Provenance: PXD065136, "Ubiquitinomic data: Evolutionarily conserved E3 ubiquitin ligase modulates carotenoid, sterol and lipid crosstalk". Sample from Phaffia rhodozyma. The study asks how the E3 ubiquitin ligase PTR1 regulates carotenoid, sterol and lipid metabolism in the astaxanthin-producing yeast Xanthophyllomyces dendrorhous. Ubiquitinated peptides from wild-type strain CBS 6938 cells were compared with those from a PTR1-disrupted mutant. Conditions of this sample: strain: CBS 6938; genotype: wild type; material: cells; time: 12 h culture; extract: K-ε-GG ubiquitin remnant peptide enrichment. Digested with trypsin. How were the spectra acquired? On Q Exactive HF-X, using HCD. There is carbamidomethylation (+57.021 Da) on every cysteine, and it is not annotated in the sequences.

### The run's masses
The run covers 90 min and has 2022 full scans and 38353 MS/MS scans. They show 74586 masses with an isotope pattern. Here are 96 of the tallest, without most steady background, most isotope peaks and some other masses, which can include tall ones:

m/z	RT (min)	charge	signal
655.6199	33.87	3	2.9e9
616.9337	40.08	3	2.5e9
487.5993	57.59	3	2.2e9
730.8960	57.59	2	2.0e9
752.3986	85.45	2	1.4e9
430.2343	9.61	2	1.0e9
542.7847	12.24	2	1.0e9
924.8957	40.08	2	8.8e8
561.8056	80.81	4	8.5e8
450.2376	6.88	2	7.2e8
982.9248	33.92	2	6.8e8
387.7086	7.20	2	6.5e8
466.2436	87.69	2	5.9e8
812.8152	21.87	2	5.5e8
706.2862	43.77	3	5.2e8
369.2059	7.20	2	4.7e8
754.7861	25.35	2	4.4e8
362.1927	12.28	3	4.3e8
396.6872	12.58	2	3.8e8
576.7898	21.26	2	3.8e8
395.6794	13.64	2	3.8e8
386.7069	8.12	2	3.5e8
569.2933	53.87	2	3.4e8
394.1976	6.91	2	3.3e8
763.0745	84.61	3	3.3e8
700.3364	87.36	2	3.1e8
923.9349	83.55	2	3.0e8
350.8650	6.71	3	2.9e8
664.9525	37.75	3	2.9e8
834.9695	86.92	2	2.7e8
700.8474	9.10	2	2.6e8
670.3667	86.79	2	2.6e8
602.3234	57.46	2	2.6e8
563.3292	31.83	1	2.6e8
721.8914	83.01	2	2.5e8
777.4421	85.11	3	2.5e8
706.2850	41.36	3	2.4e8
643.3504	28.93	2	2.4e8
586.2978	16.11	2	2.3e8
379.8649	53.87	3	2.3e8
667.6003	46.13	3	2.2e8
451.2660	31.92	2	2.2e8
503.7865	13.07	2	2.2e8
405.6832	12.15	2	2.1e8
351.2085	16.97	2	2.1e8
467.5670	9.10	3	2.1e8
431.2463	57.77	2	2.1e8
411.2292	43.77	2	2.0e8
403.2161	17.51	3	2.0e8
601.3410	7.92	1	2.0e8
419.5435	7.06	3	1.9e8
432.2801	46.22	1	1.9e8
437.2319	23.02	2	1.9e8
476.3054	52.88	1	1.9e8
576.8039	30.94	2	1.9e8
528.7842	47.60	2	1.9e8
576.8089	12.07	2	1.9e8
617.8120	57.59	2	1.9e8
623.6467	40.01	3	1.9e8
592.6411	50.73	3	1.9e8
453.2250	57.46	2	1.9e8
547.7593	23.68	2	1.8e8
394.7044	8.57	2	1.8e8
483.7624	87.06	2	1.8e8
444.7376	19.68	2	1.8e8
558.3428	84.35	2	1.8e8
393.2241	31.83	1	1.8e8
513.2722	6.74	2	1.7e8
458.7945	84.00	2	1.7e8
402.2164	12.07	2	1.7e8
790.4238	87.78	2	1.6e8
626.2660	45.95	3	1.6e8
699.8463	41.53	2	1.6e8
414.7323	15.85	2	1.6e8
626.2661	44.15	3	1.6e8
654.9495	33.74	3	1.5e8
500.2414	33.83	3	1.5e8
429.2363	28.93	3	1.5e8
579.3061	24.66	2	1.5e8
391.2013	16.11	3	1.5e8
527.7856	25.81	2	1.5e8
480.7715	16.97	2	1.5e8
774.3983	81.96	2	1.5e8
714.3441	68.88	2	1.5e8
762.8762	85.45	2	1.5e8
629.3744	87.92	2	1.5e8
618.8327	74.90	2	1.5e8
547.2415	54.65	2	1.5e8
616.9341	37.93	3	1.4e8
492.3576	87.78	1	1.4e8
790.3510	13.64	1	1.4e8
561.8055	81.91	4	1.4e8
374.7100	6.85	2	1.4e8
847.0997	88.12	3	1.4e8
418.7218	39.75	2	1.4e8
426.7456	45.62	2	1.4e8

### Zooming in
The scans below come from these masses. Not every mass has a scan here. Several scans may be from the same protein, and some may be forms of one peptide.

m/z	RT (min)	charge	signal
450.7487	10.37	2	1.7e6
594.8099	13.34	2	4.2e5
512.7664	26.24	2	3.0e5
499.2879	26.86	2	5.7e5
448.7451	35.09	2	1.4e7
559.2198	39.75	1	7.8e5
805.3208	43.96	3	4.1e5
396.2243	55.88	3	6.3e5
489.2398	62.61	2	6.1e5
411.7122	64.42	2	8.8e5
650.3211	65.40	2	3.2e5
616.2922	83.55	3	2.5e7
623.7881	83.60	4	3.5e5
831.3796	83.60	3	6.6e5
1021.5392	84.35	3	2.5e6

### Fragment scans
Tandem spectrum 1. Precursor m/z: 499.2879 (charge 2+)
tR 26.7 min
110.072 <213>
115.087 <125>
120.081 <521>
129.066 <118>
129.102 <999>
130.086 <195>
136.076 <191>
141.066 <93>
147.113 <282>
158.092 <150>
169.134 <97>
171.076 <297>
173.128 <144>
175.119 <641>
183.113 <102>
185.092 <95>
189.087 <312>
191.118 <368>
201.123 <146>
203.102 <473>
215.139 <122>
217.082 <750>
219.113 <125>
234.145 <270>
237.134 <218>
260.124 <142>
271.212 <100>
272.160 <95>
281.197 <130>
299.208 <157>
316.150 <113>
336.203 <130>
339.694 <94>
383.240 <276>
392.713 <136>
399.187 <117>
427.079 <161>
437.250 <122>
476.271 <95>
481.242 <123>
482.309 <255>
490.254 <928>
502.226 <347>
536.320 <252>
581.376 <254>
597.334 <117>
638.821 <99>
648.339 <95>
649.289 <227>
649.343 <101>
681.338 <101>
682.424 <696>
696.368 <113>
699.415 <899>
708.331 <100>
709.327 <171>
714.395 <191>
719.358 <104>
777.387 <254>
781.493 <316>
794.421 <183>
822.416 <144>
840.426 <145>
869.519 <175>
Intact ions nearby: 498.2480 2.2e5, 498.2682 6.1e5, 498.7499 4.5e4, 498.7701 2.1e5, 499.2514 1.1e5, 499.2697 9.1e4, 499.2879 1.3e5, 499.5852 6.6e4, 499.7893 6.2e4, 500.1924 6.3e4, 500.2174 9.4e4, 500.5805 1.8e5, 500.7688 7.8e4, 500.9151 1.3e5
Peak labels: 147.113: y1, 383.240: y3, 482.309: y4, 581.376: y5, 682.424: y6, 781.493: y7, 217.082: b2, 316.150: b3, 129.102: y1-H2O, 130.086: y1-NH3, 399.187: b4-H2O, 189.087: a2, 336.203: int. VVH, 437.250: int. TVVH, 110.072: H immonium
Possible sequences:
1. TDVTVVHVK (99%)
Protein: Predicted panthothenate kinase/uridine kinase-related protein (A0A0F7SJK7, Phaffia rhodozyma)

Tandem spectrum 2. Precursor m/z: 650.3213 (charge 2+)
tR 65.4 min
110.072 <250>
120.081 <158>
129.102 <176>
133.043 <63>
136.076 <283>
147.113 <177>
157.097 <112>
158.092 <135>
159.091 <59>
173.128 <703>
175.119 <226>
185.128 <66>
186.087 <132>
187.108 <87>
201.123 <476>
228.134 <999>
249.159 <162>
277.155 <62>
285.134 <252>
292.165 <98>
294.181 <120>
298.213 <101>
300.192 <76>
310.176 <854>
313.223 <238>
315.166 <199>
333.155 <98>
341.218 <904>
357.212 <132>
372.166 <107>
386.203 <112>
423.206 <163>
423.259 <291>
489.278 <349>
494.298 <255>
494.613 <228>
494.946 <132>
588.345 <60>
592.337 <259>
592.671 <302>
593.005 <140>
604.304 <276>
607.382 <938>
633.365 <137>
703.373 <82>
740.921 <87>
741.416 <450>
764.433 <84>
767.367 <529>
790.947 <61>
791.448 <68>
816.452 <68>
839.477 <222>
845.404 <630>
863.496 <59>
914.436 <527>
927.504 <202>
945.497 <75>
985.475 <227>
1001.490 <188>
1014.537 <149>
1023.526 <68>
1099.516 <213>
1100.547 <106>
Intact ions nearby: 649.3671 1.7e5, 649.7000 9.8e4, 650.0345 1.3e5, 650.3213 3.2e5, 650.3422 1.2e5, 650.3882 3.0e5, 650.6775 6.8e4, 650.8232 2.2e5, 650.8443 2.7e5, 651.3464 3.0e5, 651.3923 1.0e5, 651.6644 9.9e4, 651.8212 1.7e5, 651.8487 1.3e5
Peak labels: 175.119: y1, 489.278: y5, 604.304: y6, 767.367: y7, 914.436: y8, 985.475: y9, 1099.516: y10, 201.123: b2, 315.166: b3, 386.203: b4, 158.092: y1-NH3, 173.128: a2, 228.134: int. GAV, 333.155: int. NAF, 120.081: F immonium, 136.076: Y immonium
Possible sequences:
1. SLNAFYDSGAVR (99%)
Protein: Uncharacterized protein (A0A0F7SQG8, Phaffia rhodozyma)

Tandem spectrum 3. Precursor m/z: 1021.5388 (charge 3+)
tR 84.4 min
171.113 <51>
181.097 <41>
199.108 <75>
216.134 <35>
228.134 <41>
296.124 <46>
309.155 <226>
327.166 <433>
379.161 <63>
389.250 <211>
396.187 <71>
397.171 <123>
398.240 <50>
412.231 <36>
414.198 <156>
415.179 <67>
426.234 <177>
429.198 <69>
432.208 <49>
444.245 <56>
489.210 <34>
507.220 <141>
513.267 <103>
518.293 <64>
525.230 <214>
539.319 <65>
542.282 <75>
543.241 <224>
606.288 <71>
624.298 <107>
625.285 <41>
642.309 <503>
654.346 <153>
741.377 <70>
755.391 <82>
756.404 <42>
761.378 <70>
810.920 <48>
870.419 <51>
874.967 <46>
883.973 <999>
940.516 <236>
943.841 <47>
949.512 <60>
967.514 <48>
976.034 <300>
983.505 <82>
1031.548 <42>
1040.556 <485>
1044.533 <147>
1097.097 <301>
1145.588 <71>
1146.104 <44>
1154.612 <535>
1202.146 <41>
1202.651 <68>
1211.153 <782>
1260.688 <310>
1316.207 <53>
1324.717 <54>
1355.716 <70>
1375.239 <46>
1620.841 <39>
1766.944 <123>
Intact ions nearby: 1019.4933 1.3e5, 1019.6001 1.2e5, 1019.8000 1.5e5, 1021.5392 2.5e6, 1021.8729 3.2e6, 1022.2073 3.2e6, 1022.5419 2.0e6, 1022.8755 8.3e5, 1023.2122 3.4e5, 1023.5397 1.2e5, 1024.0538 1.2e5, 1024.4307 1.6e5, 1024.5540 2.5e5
Peak labels: 389.250: y2, 518.293: y3, 761.378: y5, 1044.533: y8, 1145.588: y9, 1355.716: y11, 1766.944: y15, 883.973: y15++, 940.516: y16++, 976.034: y17++, 1040.556: y18++, 1097.097: y19++, 1154.612: y20++, 1211.153: y21++, 1260.688: y22++, 1324.717: y23++, 1375.239: y24++, 949.512: y25+++, 415.179: b4, 543.241: b5, 642.309: b6, 755.391: b7, 870.419: b8, 983.505: b9, 874.967: y15-H2O++, 967.514: y17-NH3++, 1031.548: y18-H2O++, 1146.104: y20-NH3++, 1202.146: y21-H2O++, 1316.207: y23-NH3++, 296.124: b3-H2O, 397.171: b4-H2O, 525.230: b5-H2O, 624.298: b6-H2O, 625.285: b6-NH3, 171.113: int. PT-CO, 181.097: int. PT-H2O, 199.108: int. PT, 228.134: int. QV, 309.155: int. PTQ-H2O, 327.166: int. PTQ, 412.231: int. PASR, 414.198: int. SPTQ, 426.234: int. PTQV, 429.198: int. DIEA, 539.319: int. PTQVL, 654.346: int. PTQVLD, 1202.651: y21-H2O++ isotope
Possible sequences:
1. [Acetyl]-SSPTQVLDIEALPASRPITPSVNEEK[GG]K (85%)
2. [Acetyl]-SSPTQVLDIEALPASRPITPSVNEEKK[GG] (10%)
Protein: 60s ribosomal protein L34 (A0A0F7SXS2, Phaffia rhodozyma)

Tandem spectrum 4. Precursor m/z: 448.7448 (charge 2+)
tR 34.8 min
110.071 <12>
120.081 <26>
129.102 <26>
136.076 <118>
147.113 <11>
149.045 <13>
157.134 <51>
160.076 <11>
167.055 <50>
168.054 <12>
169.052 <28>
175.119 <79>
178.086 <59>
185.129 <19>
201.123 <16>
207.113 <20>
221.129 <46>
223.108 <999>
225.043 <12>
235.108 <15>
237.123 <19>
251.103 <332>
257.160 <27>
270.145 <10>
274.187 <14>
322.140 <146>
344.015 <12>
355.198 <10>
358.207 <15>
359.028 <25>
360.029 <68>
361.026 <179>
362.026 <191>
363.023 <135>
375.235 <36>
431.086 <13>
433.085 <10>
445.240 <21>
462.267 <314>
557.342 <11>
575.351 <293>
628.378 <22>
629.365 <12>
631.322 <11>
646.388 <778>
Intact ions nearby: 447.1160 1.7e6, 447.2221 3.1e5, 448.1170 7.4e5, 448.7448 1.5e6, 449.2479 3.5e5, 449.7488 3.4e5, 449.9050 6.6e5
Peak labels: 175.119: y1, 274.187: y2, 375.235: y3, 462.267: y4, 575.351: y5, 646.388: y6, 251.103: b2, 322.140: b3, 257.160: y2-NH3, 358.207: y3-NH3, 445.240: y4-NH3, 557.342: y5-H2O, 628.378: y6-H2O, 629.365: y6-NH3, 223.108: a2, 157.134: int. AI-CO, 185.129: int. AI, 201.123: int. IS, 207.113: int. YA-CO, 235.108: int. YA, 136.076: Y immonium
Possible sequences:
1. SYAISTVR (99%)
Protein: Uncharacterized protein (A0A0F7ST54, Phaffia rhodozyma)

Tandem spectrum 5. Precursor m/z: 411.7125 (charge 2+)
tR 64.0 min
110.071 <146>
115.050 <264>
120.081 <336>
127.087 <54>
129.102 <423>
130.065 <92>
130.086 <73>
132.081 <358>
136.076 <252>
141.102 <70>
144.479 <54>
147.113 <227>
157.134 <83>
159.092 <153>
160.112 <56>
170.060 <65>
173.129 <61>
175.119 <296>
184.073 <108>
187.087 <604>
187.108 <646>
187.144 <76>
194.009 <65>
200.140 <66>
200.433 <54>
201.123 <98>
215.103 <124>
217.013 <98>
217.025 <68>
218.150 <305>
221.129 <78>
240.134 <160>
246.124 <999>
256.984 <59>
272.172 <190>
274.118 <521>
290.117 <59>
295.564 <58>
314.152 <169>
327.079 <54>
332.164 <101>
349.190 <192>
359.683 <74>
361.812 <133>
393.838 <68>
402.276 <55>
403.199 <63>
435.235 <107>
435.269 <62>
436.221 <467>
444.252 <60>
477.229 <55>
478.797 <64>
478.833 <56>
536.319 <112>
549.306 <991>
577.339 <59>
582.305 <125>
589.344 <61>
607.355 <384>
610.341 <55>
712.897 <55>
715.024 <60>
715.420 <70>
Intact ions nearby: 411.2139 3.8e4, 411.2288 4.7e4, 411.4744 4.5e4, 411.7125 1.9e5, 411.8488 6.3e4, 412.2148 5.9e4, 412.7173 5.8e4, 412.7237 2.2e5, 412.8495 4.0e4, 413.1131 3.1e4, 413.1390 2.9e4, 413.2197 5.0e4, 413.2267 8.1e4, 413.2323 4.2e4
Peak labels: 147.113: y1, 218.150: y2, 349.190: y3, 436.221: y4, 549.306: y5, 274.118: b2, 129.102: y1-H2O, 130.086: y1-NH3, 200.140: y2-H2O, 201.123: y2-NH3, 332.164: y3-NH3, 359.683: y6-NH3++, 246.124: a2, 403.199: precursor-NH3++, 290.117: int. SMA, 159.092: W immonium
Possible sequences:
1. SWLSMAK (99%)
Protein: Uncharacterized protein (A0A0F7SQG8, Phaffia rhodozyma)

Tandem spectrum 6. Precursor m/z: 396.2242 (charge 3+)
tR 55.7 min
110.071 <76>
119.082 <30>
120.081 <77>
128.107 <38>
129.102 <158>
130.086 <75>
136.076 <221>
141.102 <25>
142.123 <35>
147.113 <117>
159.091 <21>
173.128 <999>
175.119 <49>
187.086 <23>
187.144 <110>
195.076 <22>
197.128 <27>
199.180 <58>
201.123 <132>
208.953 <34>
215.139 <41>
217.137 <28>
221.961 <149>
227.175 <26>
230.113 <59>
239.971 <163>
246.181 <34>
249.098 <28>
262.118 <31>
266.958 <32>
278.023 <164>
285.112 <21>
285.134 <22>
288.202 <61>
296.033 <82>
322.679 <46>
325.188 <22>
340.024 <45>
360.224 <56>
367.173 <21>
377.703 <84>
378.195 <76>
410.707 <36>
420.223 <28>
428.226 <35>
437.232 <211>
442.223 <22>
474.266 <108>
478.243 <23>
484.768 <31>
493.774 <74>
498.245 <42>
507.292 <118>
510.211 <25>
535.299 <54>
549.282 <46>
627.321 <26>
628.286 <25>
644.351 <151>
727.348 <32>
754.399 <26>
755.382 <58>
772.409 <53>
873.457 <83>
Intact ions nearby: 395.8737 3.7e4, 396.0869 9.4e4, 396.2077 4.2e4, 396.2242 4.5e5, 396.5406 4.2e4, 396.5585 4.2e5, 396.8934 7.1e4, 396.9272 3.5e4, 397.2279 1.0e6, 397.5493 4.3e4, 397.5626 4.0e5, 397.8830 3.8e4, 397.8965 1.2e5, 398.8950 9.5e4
Peak labels: 147.113: y1, 246.181: y2, 360.224: y3, 507.292: y4, 644.351: y5, 322.679: y5++, 772.409: y6, 873.457: y7, 437.232: y7++, 493.774: y8++, 201.123: b2, 129.102: y1-H2O, 130.086: y1-NH3, 627.321: y5-NH3, 755.382: y6-NH3, 378.195: y6-NH3++, 428.226: y7-H2O++, 484.768: y8-H2O++, 173.128: a2, 187.144: int. IT-CO, 197.128: int. IT-H2O, 199.180: int. LI-CO, 215.139: int. IT, 227.175: int. LI, 230.113: int. TQ, 262.118: int. FN, 285.134: int. HF, 367.173: int. TQH, 498.245: int. HFNV, 110.071: H immonium, 120.081: F immonium
Possible sequences:
1. SLITQHFNVK (99%)
Protein: Uncharacterized protein (A0A0F7SQG8, Phaffia rhodozyma)

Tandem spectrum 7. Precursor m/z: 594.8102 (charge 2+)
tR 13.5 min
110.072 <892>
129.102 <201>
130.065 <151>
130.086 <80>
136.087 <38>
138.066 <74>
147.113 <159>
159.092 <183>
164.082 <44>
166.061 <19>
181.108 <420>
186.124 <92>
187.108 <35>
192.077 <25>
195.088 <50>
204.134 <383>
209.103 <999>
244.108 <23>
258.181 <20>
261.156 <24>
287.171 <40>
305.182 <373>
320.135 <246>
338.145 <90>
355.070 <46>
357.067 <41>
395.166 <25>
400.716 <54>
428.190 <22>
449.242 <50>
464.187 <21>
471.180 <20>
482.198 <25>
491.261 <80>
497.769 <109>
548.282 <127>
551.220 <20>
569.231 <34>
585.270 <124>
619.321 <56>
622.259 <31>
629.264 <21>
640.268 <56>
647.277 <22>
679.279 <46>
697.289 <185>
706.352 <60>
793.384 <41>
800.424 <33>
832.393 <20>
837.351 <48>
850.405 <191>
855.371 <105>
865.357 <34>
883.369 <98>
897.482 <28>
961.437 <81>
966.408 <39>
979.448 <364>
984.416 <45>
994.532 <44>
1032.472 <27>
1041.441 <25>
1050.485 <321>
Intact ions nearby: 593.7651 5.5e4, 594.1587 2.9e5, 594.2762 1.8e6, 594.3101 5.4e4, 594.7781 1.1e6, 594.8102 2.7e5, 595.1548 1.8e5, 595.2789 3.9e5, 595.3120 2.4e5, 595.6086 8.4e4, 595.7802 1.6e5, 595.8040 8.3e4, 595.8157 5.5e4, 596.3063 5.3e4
Peak labels: none
Possible sequences: no confident match
Some peaks fit a peptide that may have been co-isolated: HAEGSSAGWTGK (2+), giving 147.113: y1, 204.134: y2, 209.103: b2, 305.182: y3, 338.145: b3, 395.166: b4, 482.198: b5, 491.261: y4, 548.282: y5, 569.231: b6, 619.321: y6, 640.268: b7, 697.289: b8, 706.352: y7, 793.384: y8, 850.405: y9, 883.369: b9, 979.448: y10, 984.416: b10, 1041.441: b11, 1050.485: y11

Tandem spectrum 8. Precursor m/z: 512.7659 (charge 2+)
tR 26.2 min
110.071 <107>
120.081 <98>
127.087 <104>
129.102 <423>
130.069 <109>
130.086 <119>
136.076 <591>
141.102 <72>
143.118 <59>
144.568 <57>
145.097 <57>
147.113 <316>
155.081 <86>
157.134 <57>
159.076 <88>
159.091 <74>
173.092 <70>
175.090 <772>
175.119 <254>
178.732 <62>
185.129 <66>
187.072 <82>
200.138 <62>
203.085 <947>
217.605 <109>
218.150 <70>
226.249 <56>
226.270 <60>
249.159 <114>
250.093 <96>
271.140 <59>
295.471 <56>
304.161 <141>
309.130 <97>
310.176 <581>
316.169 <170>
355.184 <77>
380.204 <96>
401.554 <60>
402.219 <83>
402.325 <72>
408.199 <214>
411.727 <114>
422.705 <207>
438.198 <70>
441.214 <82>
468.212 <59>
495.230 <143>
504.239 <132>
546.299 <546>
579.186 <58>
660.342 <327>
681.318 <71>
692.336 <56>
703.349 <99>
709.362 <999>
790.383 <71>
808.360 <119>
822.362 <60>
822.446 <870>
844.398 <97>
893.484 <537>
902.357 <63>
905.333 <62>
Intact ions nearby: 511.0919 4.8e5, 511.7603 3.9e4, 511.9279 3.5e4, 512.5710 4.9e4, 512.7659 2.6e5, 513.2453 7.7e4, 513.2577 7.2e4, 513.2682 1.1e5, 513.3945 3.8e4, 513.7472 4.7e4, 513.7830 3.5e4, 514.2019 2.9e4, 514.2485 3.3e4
Peak labels: 175.119: y1, 304.161: y2, 546.299: y3, 709.362: y4, 355.184: y4++, 822.446: y5, 411.727: y5++, 893.484: y6, 203.085: b2, 316.169: b3, 692.336: y4-NH3, 175.090: a2, 157.134: int. AL-CO, 185.129: int. AL, 136.076: Y immonium
Possible sequences:
1. MALYK[GG]ER (99%)
Protein: Uncharacterized protein (A0A0F7SYA9, Phaffia rhodozyma)

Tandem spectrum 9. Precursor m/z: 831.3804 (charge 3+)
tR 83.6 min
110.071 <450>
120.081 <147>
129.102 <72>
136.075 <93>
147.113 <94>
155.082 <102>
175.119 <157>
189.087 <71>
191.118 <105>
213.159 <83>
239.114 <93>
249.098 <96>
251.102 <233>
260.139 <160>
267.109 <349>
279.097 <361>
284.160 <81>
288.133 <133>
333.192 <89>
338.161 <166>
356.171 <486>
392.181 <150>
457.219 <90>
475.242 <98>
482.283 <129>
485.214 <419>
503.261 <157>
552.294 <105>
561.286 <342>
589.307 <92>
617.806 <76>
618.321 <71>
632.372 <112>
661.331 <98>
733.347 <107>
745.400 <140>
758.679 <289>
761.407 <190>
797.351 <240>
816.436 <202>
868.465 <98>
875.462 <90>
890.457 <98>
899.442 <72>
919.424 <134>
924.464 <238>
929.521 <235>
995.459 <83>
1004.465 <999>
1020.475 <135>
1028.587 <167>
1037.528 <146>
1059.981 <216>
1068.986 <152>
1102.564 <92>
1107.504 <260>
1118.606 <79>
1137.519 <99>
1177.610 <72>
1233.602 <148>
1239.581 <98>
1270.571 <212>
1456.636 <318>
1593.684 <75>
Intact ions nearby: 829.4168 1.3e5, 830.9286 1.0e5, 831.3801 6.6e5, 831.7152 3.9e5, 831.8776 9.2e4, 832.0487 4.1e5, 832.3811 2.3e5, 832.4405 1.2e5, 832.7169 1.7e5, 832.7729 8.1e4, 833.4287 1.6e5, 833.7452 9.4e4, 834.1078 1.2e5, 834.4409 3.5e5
Peak labels: 175.119: y1, 632.372: y6, 890.457: y8, 1037.528: y9, 1239.581: y11, 1456.636: y13, 1593.684: y14, 797.351: y14++, 1004.465: y18++, 1068.986: y19++, 1137.519: y20++, 758.679: y20+++, 356.171: b3, 485.214: b4, 899.442: b8, 995.459: y18-H2O++, 1059.981: y19-H2O++, 338.161: b3-H2O, 191.118: a2, 457.219: a4, 155.082: int. PG, 213.159: int. VL, 239.114: int. HE-CO, 249.098: int. HE-H2O, 267.109: int. HE, 552.294: int. PGFLH, 110.071: H immonium, 120.081: F immonium
Possible sequences:
1. AFHEPGFLHGCSDFEEASSVLR (99%)
Protein: Uncharacterized protein (A0A0F7ST54, Phaffia rhodozyma)

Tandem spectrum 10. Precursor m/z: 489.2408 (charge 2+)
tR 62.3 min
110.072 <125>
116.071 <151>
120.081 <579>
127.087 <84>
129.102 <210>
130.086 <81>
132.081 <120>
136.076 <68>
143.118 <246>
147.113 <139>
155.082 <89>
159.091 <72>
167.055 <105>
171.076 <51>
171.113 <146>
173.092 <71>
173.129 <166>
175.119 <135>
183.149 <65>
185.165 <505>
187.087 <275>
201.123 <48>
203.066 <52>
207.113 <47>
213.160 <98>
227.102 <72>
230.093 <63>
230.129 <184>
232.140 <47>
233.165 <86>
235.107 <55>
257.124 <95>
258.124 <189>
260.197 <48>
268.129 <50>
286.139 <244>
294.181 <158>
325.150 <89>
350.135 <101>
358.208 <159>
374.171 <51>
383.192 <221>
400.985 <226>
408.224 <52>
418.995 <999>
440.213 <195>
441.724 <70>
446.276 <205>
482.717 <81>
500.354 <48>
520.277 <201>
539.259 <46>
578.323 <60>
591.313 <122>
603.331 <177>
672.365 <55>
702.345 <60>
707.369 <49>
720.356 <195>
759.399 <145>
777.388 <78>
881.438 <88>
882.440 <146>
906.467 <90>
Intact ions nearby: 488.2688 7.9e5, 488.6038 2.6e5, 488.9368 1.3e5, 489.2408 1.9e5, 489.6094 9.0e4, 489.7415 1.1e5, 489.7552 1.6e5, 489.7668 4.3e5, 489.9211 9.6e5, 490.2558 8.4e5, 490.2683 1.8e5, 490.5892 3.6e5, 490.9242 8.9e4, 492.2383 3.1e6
Peak labels: 147.113: y1, 294.181: y2, 520.277: y4, 591.313: y5, 720.356: y6, 258.124: b2, 129.102: y1-H2O, 130.086: y1-NH3, 702.345: y6-H2O, 230.129: a2, 374.171: int. PEF, 120.081: F immonium, 159.091: W immonium
Possible sequences:
1. AWEAPEFK (98%)
Protein: Uncharacterized protein (A0A0F7ST54, Phaffia rhodozyma)

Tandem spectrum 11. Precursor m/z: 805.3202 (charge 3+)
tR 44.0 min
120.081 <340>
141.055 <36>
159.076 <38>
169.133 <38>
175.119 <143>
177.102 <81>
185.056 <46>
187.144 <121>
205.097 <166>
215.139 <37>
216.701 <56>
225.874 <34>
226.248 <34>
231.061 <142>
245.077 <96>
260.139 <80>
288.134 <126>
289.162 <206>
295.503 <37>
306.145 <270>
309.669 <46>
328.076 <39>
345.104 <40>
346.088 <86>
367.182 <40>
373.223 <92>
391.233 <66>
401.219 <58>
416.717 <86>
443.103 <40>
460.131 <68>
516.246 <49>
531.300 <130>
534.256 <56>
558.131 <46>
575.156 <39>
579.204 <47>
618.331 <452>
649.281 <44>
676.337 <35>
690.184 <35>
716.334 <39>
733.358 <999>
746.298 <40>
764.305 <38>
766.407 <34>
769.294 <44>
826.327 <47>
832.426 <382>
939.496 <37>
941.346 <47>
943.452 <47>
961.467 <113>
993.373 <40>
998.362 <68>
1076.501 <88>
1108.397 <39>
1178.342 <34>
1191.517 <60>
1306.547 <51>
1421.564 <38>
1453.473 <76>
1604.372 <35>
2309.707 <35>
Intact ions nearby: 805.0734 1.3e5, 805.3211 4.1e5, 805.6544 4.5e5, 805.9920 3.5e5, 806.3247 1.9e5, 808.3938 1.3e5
Peak labels: none
Possible sequences: none found

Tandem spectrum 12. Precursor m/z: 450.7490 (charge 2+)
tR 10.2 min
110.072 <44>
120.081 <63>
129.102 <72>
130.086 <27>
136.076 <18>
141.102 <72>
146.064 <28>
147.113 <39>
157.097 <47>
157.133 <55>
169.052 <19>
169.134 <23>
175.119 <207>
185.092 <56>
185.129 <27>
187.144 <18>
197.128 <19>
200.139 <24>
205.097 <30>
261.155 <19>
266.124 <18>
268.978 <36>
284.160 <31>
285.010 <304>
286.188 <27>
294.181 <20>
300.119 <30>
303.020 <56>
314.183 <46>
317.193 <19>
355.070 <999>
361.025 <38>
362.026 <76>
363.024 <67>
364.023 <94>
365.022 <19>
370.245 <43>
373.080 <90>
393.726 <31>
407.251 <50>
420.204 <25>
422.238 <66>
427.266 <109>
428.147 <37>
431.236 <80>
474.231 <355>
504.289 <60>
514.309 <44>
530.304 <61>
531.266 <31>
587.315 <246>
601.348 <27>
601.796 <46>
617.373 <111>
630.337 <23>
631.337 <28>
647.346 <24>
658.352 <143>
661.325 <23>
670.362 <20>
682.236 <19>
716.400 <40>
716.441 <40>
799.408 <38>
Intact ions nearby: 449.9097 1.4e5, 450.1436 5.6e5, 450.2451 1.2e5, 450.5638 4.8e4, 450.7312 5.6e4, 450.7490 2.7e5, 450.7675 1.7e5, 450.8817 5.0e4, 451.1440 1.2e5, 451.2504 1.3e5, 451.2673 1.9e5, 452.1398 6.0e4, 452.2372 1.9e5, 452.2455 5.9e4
Peak labels: 175.119: y1, 474.231: y4, 587.315: y5, 658.352: y6, 314.183: b2, 427.266: b3, 286.188: a2, 300.119: int. PSD
Possible sequences:
1. K[GG]ALPSDR (95%)
Protein: 60s ribosomal protein L34 (A0A0F7SXS2, Phaffia rhodozyma)

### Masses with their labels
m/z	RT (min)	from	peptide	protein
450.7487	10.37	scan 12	K[GG]ALPSDR	60s ribosomal protein L34 (A0A0F7SXS2)
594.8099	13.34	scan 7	unknown	-
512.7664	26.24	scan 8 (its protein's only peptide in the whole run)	MALYK[GG]ER	Uncharacterized protein (A0A0F7SYA9) (rests on one peptide)
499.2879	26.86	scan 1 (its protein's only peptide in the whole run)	TDVTVVHVK	Predicted panthothenate kinase/uridine kinase-related protein (A0A0F7SJK7) (rests on one peptide)
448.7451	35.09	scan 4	SYAISTVR	Uncharacterized protein (A0A0F7ST54)
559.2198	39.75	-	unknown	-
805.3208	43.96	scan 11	unknown	-
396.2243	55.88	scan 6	SLITQHFNVK	Uncharacterized protein (A0A0F7SQG8)
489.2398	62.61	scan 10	AWEAPEFK	Uncharacterized protein (A0A0F7ST54)
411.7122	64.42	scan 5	SWLSMAK	Uncharacterized protein (A0A0F7SQG8)
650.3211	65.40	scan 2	SLNAFYDSGAVR	Uncharacterized protein (A0A0F7SQG8)
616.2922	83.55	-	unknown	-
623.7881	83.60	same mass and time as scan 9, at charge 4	AFHEPGFLHGCSDFEEASSVLR	Uncharacterized protein (A0A0F7ST54)
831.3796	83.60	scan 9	AFHEPGFLHGCSDFEEASSVLR	Uncharacterized protein (A0A0F7ST54)
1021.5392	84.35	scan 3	[Acetyl]-SSPTQVLDIEALPASRPITPSVNEEK[GG]K (site uncertain)	60s ribosomal protein L34 (A0A0F7SXS2)

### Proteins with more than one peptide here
- Scans 2, 5 and 6: 3 peptides of Uncharacterized protein (A0A0F7SQG8, Phaffia rhodozyma). These scans cover residues 263-274, 331-337 and 387-396 of its 800 residues.
- Scans 3 and 12: 2 peptides of 60s ribosomal protein L34 (A0A0F7SXS2, Phaffia rhodozyma). These scans cover residues 2-34 of its 554 residues.
- Scans 4, 9 and 10: 3 peptides of Uncharacterized protein (A0A0F7ST54, Phaffia rhodozyma). These scans cover residues 76-83, 90-97 and 107-128 of its 176 residues.